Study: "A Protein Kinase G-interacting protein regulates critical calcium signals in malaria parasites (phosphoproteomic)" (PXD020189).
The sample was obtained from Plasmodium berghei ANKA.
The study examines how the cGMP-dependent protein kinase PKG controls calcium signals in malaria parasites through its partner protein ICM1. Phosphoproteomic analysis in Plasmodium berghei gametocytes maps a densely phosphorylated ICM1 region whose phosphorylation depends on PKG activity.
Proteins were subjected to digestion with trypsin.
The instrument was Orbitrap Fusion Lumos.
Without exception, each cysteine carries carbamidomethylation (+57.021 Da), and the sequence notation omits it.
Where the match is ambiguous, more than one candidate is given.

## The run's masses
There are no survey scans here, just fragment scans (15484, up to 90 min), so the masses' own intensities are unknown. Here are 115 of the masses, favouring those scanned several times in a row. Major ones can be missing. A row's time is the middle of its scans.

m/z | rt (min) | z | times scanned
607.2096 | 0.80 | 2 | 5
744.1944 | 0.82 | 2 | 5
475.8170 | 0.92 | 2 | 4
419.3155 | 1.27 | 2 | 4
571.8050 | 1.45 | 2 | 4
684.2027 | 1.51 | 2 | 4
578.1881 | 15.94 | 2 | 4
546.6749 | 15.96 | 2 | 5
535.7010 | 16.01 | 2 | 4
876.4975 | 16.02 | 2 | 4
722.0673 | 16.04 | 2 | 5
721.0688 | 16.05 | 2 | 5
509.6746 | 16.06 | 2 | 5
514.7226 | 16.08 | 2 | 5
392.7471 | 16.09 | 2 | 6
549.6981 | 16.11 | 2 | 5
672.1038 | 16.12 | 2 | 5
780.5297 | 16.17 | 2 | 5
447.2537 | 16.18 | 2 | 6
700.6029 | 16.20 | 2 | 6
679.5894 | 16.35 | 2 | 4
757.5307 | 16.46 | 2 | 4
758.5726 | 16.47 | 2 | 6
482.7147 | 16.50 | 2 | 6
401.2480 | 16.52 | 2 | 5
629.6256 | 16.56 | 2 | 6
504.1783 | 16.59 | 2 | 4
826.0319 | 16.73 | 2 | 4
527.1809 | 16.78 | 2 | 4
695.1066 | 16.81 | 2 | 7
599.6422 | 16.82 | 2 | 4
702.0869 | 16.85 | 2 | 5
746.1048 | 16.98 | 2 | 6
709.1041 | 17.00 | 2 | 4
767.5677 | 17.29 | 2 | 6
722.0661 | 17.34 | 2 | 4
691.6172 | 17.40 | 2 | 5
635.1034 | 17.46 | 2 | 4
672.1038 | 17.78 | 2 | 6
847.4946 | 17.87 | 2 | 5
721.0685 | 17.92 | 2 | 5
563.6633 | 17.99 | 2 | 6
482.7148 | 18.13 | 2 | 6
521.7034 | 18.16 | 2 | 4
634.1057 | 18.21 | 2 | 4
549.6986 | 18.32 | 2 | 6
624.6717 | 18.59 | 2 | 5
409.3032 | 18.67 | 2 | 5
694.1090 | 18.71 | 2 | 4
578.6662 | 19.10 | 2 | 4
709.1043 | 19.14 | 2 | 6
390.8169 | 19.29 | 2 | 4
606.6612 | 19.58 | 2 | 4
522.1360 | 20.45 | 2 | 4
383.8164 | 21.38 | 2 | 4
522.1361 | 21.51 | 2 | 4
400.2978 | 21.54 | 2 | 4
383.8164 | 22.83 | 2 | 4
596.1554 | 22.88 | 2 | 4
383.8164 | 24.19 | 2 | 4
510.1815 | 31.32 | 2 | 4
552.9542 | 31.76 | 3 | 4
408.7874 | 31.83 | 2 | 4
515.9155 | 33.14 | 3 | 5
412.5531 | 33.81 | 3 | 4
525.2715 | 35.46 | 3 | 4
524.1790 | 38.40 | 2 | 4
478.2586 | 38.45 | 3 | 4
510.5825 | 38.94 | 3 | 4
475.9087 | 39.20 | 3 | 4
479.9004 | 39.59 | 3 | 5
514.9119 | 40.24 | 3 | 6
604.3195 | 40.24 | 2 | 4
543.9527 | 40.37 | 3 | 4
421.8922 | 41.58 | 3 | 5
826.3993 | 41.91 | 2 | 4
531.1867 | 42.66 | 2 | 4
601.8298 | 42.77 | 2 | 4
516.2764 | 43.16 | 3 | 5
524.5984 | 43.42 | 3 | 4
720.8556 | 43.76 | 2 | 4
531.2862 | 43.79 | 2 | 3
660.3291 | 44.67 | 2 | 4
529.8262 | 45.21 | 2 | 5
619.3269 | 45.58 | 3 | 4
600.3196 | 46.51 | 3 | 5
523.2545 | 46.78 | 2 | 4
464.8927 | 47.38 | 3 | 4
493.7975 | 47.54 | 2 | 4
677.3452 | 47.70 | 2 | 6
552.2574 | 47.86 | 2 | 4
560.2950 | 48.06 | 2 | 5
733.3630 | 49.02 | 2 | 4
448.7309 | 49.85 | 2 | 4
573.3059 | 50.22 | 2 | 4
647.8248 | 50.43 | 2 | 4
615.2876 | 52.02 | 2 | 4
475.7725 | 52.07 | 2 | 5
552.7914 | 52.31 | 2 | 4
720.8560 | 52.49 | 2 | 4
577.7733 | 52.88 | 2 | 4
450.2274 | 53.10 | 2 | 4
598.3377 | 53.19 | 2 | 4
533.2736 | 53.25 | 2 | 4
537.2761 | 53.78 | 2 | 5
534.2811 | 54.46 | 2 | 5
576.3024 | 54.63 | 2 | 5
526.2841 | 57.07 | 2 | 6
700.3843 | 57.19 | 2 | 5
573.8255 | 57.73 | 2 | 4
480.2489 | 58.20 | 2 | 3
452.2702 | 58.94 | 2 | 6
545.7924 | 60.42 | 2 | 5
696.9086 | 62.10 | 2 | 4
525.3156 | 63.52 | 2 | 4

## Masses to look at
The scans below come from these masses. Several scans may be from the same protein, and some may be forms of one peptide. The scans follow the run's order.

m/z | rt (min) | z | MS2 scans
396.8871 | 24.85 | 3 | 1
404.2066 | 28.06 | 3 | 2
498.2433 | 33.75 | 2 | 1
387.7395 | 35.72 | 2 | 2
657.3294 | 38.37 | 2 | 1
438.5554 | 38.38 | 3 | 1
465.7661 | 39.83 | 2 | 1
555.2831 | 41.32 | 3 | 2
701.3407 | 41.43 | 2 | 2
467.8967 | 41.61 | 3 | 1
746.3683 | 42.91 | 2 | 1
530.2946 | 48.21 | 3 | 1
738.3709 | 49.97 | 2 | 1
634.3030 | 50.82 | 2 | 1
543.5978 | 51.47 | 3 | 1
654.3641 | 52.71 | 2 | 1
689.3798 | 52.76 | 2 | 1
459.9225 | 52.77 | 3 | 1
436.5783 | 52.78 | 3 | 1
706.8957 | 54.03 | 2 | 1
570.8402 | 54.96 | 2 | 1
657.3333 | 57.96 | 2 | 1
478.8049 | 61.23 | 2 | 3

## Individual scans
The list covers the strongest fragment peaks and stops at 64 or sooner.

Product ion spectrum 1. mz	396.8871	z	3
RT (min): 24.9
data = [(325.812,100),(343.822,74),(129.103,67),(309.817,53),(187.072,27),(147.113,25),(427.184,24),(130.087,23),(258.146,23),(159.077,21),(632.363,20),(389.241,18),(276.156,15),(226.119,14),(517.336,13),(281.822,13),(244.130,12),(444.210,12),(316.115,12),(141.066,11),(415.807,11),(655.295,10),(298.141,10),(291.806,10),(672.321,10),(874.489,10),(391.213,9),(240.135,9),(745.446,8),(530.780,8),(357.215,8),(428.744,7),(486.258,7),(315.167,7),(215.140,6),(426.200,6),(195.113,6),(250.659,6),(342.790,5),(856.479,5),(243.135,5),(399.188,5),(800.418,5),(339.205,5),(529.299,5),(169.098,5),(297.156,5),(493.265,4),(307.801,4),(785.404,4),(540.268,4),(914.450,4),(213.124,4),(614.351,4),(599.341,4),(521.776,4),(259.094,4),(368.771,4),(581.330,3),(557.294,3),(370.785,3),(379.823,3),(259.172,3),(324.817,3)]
Plausible peptides:
- KGEEIDKIEK, 0.99
From: P-type sodium-transporting ATPase4 (PBANKA_0610400, A0A509AJJ3)
Ion assignments: 129.103 (y1-H2O); 130.087 (y1-NH3); 147.113 (y1); 169.098 (b2-NH3); 250.659 (y4-NH3++); 258.146 (y2-H2O); 259.172 (y4++); 276.156 (y2); 297.156 (b3-H2O); 298.141 (b3-NH3); 315.167 (b3); 316.115 (int(GEE)); 357.215 (int(IDK)); 389.241 (y3); 391.213 (p-NH3+++); 426.200 (b4-H2O); 427.184 (b4-NH3); 428.744 (y7-H2O++); 444.210 (b4); 486.258 (int(EIDK)); 493.265 (y8-H2O++); 517.336 (y4); 521.776 (b9++); 529.299 (a5); 530.780 (y9++); 540.268 (b5-NH3); 557.294 (b5); 614.351 (y5-H2O); 632.363 (y5); 655.295 (b6-NH3); 672.321 (b6); 745.446 (y6); 800.418 (b7); 856.479 (y7-H2O); 874.489 (y7)

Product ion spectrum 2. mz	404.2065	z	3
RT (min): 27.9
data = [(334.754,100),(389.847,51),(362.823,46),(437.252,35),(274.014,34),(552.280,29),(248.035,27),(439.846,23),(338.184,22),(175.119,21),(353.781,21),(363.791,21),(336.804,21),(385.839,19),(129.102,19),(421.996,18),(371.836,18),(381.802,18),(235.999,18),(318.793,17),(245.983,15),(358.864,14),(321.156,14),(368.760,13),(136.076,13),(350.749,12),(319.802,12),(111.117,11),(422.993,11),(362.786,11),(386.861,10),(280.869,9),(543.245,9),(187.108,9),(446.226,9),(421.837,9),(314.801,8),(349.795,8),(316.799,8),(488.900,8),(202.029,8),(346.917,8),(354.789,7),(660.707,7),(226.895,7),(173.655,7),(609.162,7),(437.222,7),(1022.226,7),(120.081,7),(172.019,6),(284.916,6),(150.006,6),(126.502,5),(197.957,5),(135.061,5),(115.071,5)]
Plausible peptides:
- SKTENVDVYR, 0.99
From: P-type sodium-transporting ATPase4 (PBANKA_0610400, A0A509AJJ3)
Ion assignments: 136.076 (imm(Y)); 175.119 (y1); 321.156 (y2-NH3); 338.184 (y2); 437.222 (b8++); 437.252 (y3); 446.226 (b4); 543.245 (b5-NH3); 552.280 (y4)

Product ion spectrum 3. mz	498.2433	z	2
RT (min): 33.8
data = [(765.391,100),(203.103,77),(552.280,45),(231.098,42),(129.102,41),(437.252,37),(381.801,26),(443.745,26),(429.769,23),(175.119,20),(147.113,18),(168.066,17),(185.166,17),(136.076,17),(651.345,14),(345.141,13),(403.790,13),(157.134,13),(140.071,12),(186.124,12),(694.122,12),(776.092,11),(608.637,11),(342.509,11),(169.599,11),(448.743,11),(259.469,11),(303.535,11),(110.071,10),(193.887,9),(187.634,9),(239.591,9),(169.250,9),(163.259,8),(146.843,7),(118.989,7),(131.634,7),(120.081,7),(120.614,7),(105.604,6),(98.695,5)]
Against scan 2, this peptide measures about 215.13 Da lighter. Shared peaks include that scan's y1, y3 and y4. Shifted by that mass: that scan's b4 to 231.098 (b2 here).
Plausible peptides:
- TENVDVYR, 0.99
From: P-type sodium-transporting ATPase4 (PBANKA_0610400, A0A509AJJ3)
Ion assignments: 136.076 (imm(Y)); 175.119 (y1); 203.103 (a2); 231.098 (b2); 345.141 (b3); 437.252 (y3); 552.280 (y4); 651.345 (y5); 765.391 (y6)

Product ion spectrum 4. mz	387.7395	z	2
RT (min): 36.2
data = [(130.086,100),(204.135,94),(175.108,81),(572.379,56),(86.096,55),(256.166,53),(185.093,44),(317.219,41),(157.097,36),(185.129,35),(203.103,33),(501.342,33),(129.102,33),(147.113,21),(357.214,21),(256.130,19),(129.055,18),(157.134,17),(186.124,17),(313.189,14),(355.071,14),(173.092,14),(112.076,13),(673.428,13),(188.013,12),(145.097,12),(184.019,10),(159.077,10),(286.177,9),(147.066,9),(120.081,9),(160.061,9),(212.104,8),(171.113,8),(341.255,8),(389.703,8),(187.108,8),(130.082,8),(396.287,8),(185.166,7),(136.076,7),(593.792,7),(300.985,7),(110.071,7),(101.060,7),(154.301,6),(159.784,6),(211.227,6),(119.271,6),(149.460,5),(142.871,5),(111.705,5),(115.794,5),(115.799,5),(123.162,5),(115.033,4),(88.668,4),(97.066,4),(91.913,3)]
Plausible peptides:
- TTAIAIGK, 0.99
From: P-type sodium-transporting ATPase4 (PBANKA_0610400, A0A509AJJ3)
Ion assignments: 86.096 (imm(L/I)); 129.102 (y1-H2O); 130.086 (y1-NH3); 145.097 (int(TA-CO)); 147.113 (y1); 157.134 (int(AI-CO)); 171.113 (int(IG)); 173.092 (int(TA)); 175.108 (a2); 185.093 (b2-H2O); 185.129 (int(AI)); 186.124 (y2-H2O); 187.108 (y2-NH3); 203.103 (b2); 204.135 (y2); 256.130 (b3-H2O); 256.166 (int(AIA)); 286.177 (int(TAI)); 317.219 (y3); 357.214 (int(TAIA)); 501.342 (y5); 572.379 (y6); 673.428 (y7)

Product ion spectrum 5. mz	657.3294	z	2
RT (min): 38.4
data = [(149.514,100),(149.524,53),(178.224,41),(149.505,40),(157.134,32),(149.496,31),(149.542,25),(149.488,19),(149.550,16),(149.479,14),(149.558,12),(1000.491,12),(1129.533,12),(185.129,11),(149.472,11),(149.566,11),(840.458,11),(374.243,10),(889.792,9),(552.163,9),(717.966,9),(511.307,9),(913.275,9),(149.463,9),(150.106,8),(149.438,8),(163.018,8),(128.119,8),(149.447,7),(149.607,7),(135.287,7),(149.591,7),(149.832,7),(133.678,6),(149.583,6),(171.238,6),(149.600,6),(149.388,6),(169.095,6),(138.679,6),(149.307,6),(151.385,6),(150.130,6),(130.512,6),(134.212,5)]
Plausible peptides:
- AIECSELHINK, 0.90
From: P-type sodium-transporting ATPase4 (PBANKA_0610400, A0A509AJJ3)
Ion assignments: 157.134 (a2); 185.129 (b2); 374.243 (y3); 511.307 (y4); 840.458 (y7); 1000.491 (y8); 1129.533 (y9)

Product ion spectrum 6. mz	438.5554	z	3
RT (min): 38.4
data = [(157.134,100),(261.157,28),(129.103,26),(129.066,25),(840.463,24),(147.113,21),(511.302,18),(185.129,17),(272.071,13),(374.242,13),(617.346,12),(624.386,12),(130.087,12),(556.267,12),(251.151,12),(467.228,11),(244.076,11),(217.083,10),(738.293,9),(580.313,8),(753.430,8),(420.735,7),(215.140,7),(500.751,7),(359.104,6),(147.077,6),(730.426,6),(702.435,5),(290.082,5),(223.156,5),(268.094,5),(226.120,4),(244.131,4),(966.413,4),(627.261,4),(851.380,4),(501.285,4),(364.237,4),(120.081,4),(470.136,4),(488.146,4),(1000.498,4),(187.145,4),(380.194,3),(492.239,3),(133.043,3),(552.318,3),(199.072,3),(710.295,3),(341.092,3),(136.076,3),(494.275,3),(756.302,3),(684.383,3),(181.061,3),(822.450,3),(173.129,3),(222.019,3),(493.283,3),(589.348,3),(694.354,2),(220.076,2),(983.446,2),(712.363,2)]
The same neutral mass as scan 5, in a different charge state and at about the same time. The peaks in common include scan 5's b2, y3, y4, y7 and y8.
Plausible peptides:
- AIECSELHINK, 0.99
From: P-type sodium-transporting ATPase4 (PBANKA_0610400, A0A509AJJ3)
Ion assignments: 129.103 (y1-H2O); 130.087 (y1-NH3); 133.043 (imm(C(cam))); 147.113 (y1); 157.134 (a2); 185.129 (b2); 199.072 (int(SE-H2O)); 217.083 (int(SE)); 223.156 (int(LH-CO)); 244.131 (y2-NH3); 251.151 (int(LH)); 261.157 (y2); 272.071 (int(EC-H2O)); 290.082 (int(EC)); 364.237 (int(LHI)); 374.242 (y3); 380.194 (int(ELH)); 420.735 (y7++); 467.228 (int(SELH)); 492.239 (y8-NH3++); 493.283 (int(ELHI)); 494.275 (y4-NH3); 500.751 (y8++); 511.302 (y4); 556.267 (y9-H2O++); 624.386 (y5); 753.430 (y6); 822.450 (y7-H2O); 840.463 (y7); 1000.498 (y8)

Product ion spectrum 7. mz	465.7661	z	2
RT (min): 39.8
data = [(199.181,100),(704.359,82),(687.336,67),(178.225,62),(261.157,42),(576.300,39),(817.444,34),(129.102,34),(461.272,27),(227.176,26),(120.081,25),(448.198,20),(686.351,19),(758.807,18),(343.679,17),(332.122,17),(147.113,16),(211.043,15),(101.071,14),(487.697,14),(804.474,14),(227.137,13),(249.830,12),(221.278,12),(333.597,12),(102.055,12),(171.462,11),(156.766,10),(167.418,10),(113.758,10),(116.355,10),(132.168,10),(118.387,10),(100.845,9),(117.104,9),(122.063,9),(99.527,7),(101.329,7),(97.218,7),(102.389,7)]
Plausible peptides:
- LLQDSLGGK, 0.99
From: Kinesin-5, putative (PBANKA_0807700, A0A509ANE4)
Ion assignments: 101.071 (imm(Q)); 129.102 (y1-H2O); 147.113 (y1); 199.181 (a2); 227.176 (b2); 261.157 (y3); 343.679 (y7-H2O++); 461.272 (y5); 576.300 (y6); 686.351 (y7-H2O); 687.336 (y7-NH3); 704.359 (y7); 817.444 (y8)

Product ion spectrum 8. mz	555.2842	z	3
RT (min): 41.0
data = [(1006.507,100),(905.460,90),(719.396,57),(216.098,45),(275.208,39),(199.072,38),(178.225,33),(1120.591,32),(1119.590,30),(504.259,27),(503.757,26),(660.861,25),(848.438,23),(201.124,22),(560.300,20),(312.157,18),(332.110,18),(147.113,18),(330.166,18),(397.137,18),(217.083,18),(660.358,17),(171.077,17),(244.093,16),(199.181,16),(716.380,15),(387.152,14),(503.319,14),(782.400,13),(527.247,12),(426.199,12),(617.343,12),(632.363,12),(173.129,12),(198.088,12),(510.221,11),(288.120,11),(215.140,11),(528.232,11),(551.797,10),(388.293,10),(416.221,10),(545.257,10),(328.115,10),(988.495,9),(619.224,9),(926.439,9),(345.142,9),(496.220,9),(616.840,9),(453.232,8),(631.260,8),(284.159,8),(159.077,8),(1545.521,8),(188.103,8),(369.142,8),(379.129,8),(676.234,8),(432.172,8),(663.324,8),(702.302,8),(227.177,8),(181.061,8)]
Plausible peptides:
- TNESLLTGESEDIKK, 0.99
From: P-type sodium-transporting ATPase4 (PBANKA_0610400, A0A509AJJ3)
Ion assignments: 147.113 (y1); 159.077 (int(TG)); 173.129 (int(SL-CO)); 188.103 (a2); 198.088 (b2-H2O); 199.072 (b2-NH3); 199.181 (int(LL-CO)); 201.124 (int(SL)); 215.140 (int(LT)); 216.098 (b2); 217.083 (int(ES)); 227.177 (int(LL)); 244.093 (int(NE)); 275.208 (y2); 288.120 (int(TGE)); 312.157 (int(ESL-H2O)); 328.115 (b3-NH3); 330.166 (int(ESL)); 332.110 (int(SED)); 345.142 (b3); 388.293 (y3); 432.172 (b4); 453.232 (y8++); 503.319 (y4); 503.757 (y9++); 504.259 (y9++ isotope); 527.247 (b5-H2O); 528.232 (b5-NH3); 545.257 (b5); 560.300 (y10++); 616.840 (y11++); 617.343 (y11++ isotope); 632.363 (y5); 660.358 (y12++); 660.861 (y12++ isotope); 719.396 (y6); 848.438 (y7); 905.460 (y8); 988.495 (y9-H2O); 1006.507 (y9); 1119.590 (y10); 1120.591 (y10 isotope)

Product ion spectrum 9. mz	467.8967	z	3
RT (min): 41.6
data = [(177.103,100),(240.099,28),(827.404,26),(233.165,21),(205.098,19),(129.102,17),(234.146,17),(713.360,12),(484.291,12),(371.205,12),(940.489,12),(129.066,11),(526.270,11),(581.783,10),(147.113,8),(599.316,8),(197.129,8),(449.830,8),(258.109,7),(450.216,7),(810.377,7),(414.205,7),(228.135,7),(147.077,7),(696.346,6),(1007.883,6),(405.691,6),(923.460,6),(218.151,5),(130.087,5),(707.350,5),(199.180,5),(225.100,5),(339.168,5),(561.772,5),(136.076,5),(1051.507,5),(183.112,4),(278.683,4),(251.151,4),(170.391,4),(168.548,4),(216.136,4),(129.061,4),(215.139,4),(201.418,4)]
Plausible peptides:
- GFEQLNNDLHSK, 0.99
From: Kinesin-5, putative (PBANKA_0807700, A0A509ANE4)
Ion assignments: 129.102 (y1-H2O); 130.087 (y1-NH3); 147.113 (y1); 177.103 (a2); 205.098 (b2); 216.136 (y2-H2O); 225.100 (int(HS)); 228.135 (int(LN)); 234.146 (y2); 240.099 (int(EQ-H2O)); 251.151 (int(LH)); 258.109 (int(EQ)); 371.205 (y3); 405.691 (y7-NH3++); 414.205 (y7++); 484.291 (y4); 599.316 (y5); 713.360 (y6); 810.377 (y7-NH3); 827.404 (y7); 923.460 (y8-NH3); 940.489 (y8)

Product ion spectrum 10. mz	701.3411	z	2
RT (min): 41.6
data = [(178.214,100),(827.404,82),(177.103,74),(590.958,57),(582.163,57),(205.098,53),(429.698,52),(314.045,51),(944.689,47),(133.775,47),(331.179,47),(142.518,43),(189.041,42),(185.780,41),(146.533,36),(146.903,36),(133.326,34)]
Plausible peptides:
- GFEQLNNDLHSK, 0.60
From: Kinesin-5, putative (PBANKA_0807700, A0A509ANE4), if the peptide is right
Ion assignments: 177.103 (a2); 205.098 (b2); 827.404 (y7)

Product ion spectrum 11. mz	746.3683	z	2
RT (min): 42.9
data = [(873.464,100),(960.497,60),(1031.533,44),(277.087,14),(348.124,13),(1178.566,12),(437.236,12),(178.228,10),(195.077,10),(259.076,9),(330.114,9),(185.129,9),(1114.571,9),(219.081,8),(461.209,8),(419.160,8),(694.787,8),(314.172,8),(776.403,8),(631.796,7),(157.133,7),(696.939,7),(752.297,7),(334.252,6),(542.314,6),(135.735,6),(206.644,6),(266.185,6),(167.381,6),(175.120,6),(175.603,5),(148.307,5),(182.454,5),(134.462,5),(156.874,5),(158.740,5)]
Plausible peptides:
- LAEM[Oxidation]ASPQCTVLR, 0.99
From: P-type sodium-transporting ATPase4 (PBANKA_0610400, A0A509AJJ3)
Ion assignments: 157.133 (a2); 175.120 (y1); 185.129 (b2); 219.081 (int(M[Oxidation]A)); 259.076 (int(EM[Oxidation]-H2O)); 277.087 (int(EM[Oxidation])); 314.172 (b3); 330.114 (int(AEM[Oxidation]-H2O)); 348.124 (int(AEM[Oxidation])); 419.160 (int(AEM[Oxidation]A)); 437.236 (y7++); 461.209 (b4); 776.403 (y6); 873.464 (y7); 960.497 (y8); 1031.533 (y9); 1114.571 (y10-CH4SO); 1178.566 (y10)

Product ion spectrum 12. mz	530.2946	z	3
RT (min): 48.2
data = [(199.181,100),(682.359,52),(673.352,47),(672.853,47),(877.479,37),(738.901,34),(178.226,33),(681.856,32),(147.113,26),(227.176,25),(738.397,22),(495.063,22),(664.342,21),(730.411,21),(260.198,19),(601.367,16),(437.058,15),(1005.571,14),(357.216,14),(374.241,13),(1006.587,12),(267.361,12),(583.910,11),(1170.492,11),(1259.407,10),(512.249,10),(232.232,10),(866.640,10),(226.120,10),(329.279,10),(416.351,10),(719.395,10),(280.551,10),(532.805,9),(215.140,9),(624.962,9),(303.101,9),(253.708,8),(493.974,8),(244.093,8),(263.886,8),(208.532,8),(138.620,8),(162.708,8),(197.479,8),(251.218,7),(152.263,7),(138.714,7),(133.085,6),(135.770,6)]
Plausible peptides:
- LIENNKFENINLK, 0.99
From: P-type sodium-transporting ATPase4 (PBANKA_0610400, A0A509AJJ3)
Ion assignments: 147.113 (y1); 199.181 (a2); 227.176 (b2); 244.093 (int(EN)); 260.198 (y2); 357.216 (y3-NH3); 374.241 (y3); 601.367 (y5); 672.853 (y11-H2O++); 673.352 (y11-H2O++ isotope); 681.856 (y11++); 682.359 (y11++ isotope); 730.411 (y6); 738.397 (y12++); 738.901 (y12++ isotope); 877.479 (y7); 1005.571 (y8)

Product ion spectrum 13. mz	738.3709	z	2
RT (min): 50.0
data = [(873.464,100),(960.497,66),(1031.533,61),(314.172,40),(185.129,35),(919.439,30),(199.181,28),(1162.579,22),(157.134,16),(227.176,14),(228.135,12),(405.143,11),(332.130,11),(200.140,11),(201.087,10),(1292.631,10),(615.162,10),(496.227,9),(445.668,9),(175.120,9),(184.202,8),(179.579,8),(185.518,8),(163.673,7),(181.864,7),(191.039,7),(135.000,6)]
Against scan 11, this peptide measures about 15.99 Da lighter. Shared peaks include scan 11's b2, b3, y1, y7, y8 and y9. Moved by the same mass: that scan's y10 to 1162.579.
Plausible peptides:
- LAEMASPQCTVLR, 0.99
From: P-type sodium-transporting ATPase4 (PBANKA_0610400, A0A509AJJ3)
Ion assignments: 157.134 (a2); 175.120 (y1); 185.129 (b2); 201.087 (int(AE)); 314.172 (b3); 332.130 (int(AEM)); 873.464 (y7); 960.497 (y8); 1031.533 (y9); 1162.579 (y10)

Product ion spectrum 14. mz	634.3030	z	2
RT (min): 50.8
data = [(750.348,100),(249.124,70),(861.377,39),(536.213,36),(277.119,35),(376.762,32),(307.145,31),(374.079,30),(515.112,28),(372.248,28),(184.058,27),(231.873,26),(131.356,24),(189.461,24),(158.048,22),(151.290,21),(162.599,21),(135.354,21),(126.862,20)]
Plausible peptides:
- EFLQTLDNCK, 0.90
From: Kinesin-5, putative (PBANKA_0807700, A0A509ANE4)
Ion assignments: 249.124 (a2); 277.119 (b2); 307.145 (y2); 536.213 (y4); 750.348 (y6); 861.377 (y7-NH3)

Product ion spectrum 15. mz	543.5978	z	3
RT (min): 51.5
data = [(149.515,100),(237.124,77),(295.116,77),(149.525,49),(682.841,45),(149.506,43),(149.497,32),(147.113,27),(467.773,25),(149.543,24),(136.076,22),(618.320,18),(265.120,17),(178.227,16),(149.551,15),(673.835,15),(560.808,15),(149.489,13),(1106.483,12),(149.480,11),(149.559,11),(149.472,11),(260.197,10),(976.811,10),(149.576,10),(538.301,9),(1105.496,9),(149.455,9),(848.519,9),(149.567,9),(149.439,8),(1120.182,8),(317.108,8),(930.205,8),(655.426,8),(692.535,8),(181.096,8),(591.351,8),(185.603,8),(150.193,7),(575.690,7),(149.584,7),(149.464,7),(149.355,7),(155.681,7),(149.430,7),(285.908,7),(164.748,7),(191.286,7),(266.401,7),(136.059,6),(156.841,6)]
Plausible peptides:
- TYEDADERLEFIK, 0.99
From: P-type sodium-transporting ATPase4 (PBANKA_0610400, A0A509AJJ3)
Ion assignments: 136.076 (imm(Y)); 147.113 (y1); 237.124 (a2); 260.197 (y2); 265.120 (b2); 467.773 (y7++); 560.808 (y9++); 618.320 (y10++); 673.835 (y11-H2O++); 682.841 (y11++)

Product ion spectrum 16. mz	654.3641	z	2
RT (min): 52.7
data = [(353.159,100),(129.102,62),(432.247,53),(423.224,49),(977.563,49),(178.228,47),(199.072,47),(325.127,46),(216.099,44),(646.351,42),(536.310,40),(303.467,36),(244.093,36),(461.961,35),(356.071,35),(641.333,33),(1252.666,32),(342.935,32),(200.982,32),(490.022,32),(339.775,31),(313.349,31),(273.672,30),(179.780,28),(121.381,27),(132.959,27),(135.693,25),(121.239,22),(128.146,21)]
Plausible peptides:
- SDKNTLIIFEK, 0.90
From: Kinesin-5, putative (PBANKA_0807700, A0A509ANE4)
Ion assignments: 129.102 (y1-H2O); 423.224 (y3); 536.310 (y4); 641.333 (b6-H2O); 977.563 (y8)

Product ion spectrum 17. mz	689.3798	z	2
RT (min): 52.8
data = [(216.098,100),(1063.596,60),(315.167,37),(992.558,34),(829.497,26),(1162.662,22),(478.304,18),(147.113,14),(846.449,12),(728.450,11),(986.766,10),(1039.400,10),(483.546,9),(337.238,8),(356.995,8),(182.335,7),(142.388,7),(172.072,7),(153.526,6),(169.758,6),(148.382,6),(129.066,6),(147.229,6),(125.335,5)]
Plausible peptides:
- TNVAYTHIAFIK, 0.99
From: P-type sodium-transporting ATPase4 (PBANKA_0610400, A0A509AJJ3)
Ion assignments: 147.113 (y1); 216.098 (b2); 315.167 (b3); 478.304 (y4); 728.450 (y6); 829.497 (y7); 992.558 (y8); 1063.596 (y9); 1162.662 (y10)

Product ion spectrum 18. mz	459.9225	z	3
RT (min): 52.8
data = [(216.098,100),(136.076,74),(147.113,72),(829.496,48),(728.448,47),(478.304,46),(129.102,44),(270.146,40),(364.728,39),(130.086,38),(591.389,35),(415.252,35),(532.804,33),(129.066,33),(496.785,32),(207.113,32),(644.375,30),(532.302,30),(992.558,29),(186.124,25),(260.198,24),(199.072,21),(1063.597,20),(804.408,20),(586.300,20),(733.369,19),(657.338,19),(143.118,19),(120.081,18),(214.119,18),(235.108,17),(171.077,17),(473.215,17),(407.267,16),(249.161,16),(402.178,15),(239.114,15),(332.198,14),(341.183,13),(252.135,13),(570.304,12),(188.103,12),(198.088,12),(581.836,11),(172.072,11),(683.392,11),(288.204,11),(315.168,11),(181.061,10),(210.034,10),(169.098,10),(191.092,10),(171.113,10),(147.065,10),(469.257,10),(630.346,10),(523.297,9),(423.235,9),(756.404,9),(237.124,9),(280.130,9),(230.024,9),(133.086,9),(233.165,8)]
The same neutral mass as scan 17, at another charge and at about the same time. Recurring here: scan 17's b2, b3, y1, y4, y6, y7, y8 and y9.
Plausible peptides:
- TNVAYTHIAFIK, 0.99
From: P-type sodium-transporting ATPase4 (PBANKA_0610400, A0A509AJJ3)
Ion assignments: 120.081 (imm(F)); 129.102 (y1-H2O); 130.086 (y1-NH3); 136.076 (imm(Y)); 143.118 (int(VA-CO)); 147.113 (y1); 171.113 (int(VA)); 186.124 (int(NV-CO)); 188.103 (a2); 198.088 (b2-H2O); 199.072 (b2-NH3); 207.113 (int(AY-CO)); 214.119 (int(NV)); 216.098 (b2); 235.108 (int(AY)); 239.114 (int(TH)); 260.198 (y2); 315.168 (b3); 332.198 (int(IAF)); 364.728 (y6++); 402.178 (int(YTH)); 407.267 (y3); 415.252 (y7++); 423.235 (int(THIA)); 469.257 (int(HIAF)); 473.215 (int(AYTH)); 478.304 (y4); 496.785 (y8++); 523.297 (y9-H2O++); 532.302 (y9++); 532.804 (y9++ isotope); 581.836 (y10++); 591.389 (y5); 630.346 (y11-NH3++); 728.448 (y6); 829.496 (y7); 992.558 (y8); 1063.597 (y9)

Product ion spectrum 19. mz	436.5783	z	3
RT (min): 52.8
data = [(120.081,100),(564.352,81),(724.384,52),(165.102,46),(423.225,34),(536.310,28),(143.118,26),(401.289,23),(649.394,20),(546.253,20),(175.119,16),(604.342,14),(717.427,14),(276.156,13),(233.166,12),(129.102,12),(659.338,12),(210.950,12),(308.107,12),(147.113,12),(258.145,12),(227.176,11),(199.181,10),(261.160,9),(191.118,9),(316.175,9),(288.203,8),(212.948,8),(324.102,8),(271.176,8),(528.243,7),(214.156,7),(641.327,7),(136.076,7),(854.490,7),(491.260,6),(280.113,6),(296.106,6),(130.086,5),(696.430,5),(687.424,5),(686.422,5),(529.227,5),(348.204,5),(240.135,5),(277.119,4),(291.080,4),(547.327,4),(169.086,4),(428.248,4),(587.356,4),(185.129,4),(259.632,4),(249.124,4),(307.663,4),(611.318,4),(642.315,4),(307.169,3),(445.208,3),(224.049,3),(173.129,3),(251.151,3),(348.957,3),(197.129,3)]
Plausible peptides:
- SDKNTLIIFEK, 0.99
From: Kinesin-5, putative (PBANKA_0807700, A0A509ANE4)
Ion assignments: 120.081 (imm(F)); 129.102 (y1-H2O); 130.086 (y1-NH3); 147.113 (y1); 258.145 (y2-H2O); 276.156 (y2); 423.225 (y3); 445.208 (b4); 528.243 (b5-H2O); 529.227 (b5-NH3); 536.310 (y4); 546.253 (b5); 641.327 (b6-H2O); 642.315 (b6-NH3); 649.394 (y5); 659.338 (b6)

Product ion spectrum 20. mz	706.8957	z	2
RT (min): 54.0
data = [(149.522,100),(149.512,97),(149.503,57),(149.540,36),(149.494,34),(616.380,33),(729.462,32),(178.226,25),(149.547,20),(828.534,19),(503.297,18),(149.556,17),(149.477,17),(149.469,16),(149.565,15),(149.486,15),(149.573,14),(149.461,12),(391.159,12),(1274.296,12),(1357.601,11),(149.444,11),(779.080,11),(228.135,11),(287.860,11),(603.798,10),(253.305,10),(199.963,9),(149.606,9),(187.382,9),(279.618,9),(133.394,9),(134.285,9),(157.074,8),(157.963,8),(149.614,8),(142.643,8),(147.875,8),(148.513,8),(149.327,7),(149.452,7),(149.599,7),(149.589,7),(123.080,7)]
Plausible peptides:
- INNNEVILTINR, 0.90
From: Kinesin-5, putative (PBANKA_0807700, A0A509ANE4)
Ion assignments: 228.135 (b2); 503.297 (y4); 616.380 (y5); 729.462 (y6); 828.534 (y7)

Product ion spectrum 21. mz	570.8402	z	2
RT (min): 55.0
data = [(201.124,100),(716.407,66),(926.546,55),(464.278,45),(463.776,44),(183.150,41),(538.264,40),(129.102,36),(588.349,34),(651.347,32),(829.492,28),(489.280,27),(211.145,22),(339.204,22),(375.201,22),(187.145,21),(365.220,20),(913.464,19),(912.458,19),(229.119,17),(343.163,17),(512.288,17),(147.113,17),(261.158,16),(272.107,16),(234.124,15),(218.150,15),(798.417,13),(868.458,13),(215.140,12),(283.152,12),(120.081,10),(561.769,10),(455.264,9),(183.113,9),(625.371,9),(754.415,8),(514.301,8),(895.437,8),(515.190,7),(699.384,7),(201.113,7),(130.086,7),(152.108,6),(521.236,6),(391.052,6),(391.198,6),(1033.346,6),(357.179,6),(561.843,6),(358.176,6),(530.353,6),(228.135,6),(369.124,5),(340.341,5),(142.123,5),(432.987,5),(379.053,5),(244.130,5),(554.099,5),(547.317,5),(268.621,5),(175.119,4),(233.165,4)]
Plausible peptides:
- LTPLQVSLNR, 0.99
From: P-type sodium-transporting ATPase4 (PBANKA_0610400, A0A509AJJ3)
Ion assignments: 175.119 (y1); 187.145 (a2); 215.140 (b2); 339.204 (int(PLQ)); 455.264 (y8-NH3++); 463.776 (y8++); 464.278 (y8++ isotope); 489.280 (y4); 514.301 (y9++); 561.843 (p-H2O++); 588.349 (y5); 699.384 (y6-NH3); 716.407 (y6); 829.492 (y7); 926.546 (y8)

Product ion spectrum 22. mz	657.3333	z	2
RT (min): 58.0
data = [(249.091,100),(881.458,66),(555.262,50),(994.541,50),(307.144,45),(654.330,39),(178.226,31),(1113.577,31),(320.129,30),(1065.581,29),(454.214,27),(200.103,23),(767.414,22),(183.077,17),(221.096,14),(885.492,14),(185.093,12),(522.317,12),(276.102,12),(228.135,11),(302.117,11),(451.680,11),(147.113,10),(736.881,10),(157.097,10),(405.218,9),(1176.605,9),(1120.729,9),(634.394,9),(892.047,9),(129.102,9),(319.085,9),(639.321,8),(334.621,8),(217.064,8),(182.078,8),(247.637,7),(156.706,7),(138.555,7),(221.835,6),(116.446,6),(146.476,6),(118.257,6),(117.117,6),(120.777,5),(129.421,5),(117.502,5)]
Plausible peptides:
- M[Oxidation]TAINIVTFCK, 0.99
From: P-type sodium-transporting ATPase4 (PBANKA_0610400, A0A509AJJ3)
Ion assignments: 129.102 (y1-H2O); 147.113 (y1); 185.093 (b2-CH4SO); 221.096 (a2); 228.135 (int(IN)); 249.091 (b2); 302.117 (b3-H2O); 307.144 (y2); 320.129 (b3); 454.214 (y3); 555.262 (y4); 654.330 (y5); 767.414 (y6); 881.458 (y7); 994.541 (y8); 1065.581 (y9)

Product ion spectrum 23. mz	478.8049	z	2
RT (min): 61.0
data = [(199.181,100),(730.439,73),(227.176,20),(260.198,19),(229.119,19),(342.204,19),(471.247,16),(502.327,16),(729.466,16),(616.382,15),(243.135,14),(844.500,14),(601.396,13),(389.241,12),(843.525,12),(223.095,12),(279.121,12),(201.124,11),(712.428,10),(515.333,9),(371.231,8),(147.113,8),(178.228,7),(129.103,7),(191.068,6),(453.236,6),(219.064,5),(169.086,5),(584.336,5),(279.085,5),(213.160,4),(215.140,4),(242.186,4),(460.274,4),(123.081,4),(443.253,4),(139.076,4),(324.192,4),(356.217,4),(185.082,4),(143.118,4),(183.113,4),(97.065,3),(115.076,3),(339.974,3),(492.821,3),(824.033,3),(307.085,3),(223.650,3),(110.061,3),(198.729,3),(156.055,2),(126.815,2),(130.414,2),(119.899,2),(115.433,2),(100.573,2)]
Plausible peptides:
- LIEVIELK, 0.99
From: P-type sodium-transporting ATPase4 (PBANKA_0610400, A0A509AJJ3)
Ion assignments: 129.103 (y1-H2O); 147.113 (y1); 199.181 (a2); 213.160 (int(VI)); 215.140 (int(IE-CO)); 227.176 (b2); 242.186 (y2-H2O); 243.135 (int(IE)); 260.198 (y2); 356.217 (b3); 371.231 (y3-H2O); 389.241 (y3); 471.247 (int(EVIE)); 502.327 (y4); 601.396 (y5); 712.428 (y6-H2O); 730.439 (y6); 843.525 (y7)
Likely interfering peptide: IDLTLLNR (2+), giving 229.119 (b2); 342.204 (b3); 443.253 (b4); 515.333 (y4); 616.382 (y5); 729.466 (y6)

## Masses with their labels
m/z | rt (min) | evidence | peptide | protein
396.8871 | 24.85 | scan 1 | KGEEIDKIEK | P-type sodium-transporting ATPase4 (A0A509AJJ3)
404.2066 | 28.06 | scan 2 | SKTENVDVYR | P-type sodium-transporting ATPase4 (A0A509AJJ3)
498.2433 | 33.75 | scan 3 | TENVDVYR | P-type sodium-transporting ATPase4 (A0A509AJJ3)
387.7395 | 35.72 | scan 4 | TTAIAIGK | P-type sodium-transporting ATPase4 (A0A509AJJ3)
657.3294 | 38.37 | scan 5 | AIECSELHINK | P-type sodium-transporting ATPase4 (A0A509AJJ3)
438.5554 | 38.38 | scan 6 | AIECSELHINK | P-type sodium-transporting ATPase4 (A0A509AJJ3)
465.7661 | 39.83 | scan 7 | LLQDSLGGK | Kinesin-5, putative (A0A509ANE4)
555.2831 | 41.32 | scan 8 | TNESLLTGESEDIKK | P-type sodium-transporting ATPase4 (A0A509AJJ3)
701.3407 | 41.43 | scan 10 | GFEQLNNDLHSK (uncertain) | Kinesin-5, putative (A0A509ANE4), if the peptide is right
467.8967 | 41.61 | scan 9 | GFEQLNNDLHSK | Kinesin-5, putative (A0A509ANE4)
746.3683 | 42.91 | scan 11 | LAEM[Oxidation]ASPQCTVLR | P-type sodium-transporting ATPase4 (A0A509AJJ3)
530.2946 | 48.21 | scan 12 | LIENNKFENINLK | P-type sodium-transporting ATPase4 (A0A509AJJ3)
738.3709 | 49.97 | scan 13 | LAEMASPQCTVLR | P-type sodium-transporting ATPase4 (A0A509AJJ3)
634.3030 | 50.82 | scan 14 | EFLQTLDNCK | Kinesin-5, putative (A0A509ANE4)
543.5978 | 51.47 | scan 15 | TYEDADERLEFIK | P-type sodium-transporting ATPase4 (A0A509AJJ3)
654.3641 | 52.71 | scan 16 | SDKNTLIIFEK | Kinesin-5, putative (A0A509ANE4)
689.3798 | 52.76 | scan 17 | TNVAYTHIAFIK | P-type sodium-transporting ATPase4 (A0A509AJJ3)
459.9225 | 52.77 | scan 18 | TNVAYTHIAFIK | P-type sodium-transporting ATPase4 (A0A509AJJ3)
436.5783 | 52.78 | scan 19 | SDKNTLIIFEK | Kinesin-5, putative (A0A509ANE4)
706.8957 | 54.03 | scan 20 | INNNEVILTINR | Kinesin-5, putative (A0A509ANE4)
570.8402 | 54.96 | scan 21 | LTPLQVSLNR | P-type sodium-transporting ATPase4 (A0A509AJJ3)
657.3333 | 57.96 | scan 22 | M[Oxidation]TAINIVTFCK | P-type sodium-transporting ATPase4 (A0A509AJJ3)
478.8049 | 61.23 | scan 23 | LIEVIELK | P-type sodium-transporting ATPase4 (A0A509AJJ3)

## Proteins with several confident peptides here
- Scans 1, 2, 3, 4, 5, 6, 8, 11, 12, 13, 15, 17, 18, 21, 22 and 23: 13 peptides of P-type sodium-transporting ATPase4 (PBANKA_0610400, A0A509AJJ3). These scans cover residues 114-133, 438-450, 482-504, 560-569, 674-684, 841-853, 857-868, 937-949, 995-1002 and 1034-1044 of its 1492 residues.
- Scans 7, 9, 14, 16, 19 and 20: 5 peptides of Kinesin-5, putative (PBANKA_0807700, A0A509ANE4). These scans cover residues 41-52, 434-442, 678-689, 707-717 and 1115-1124 of its 1440 residues. Scan 10 may belong here too.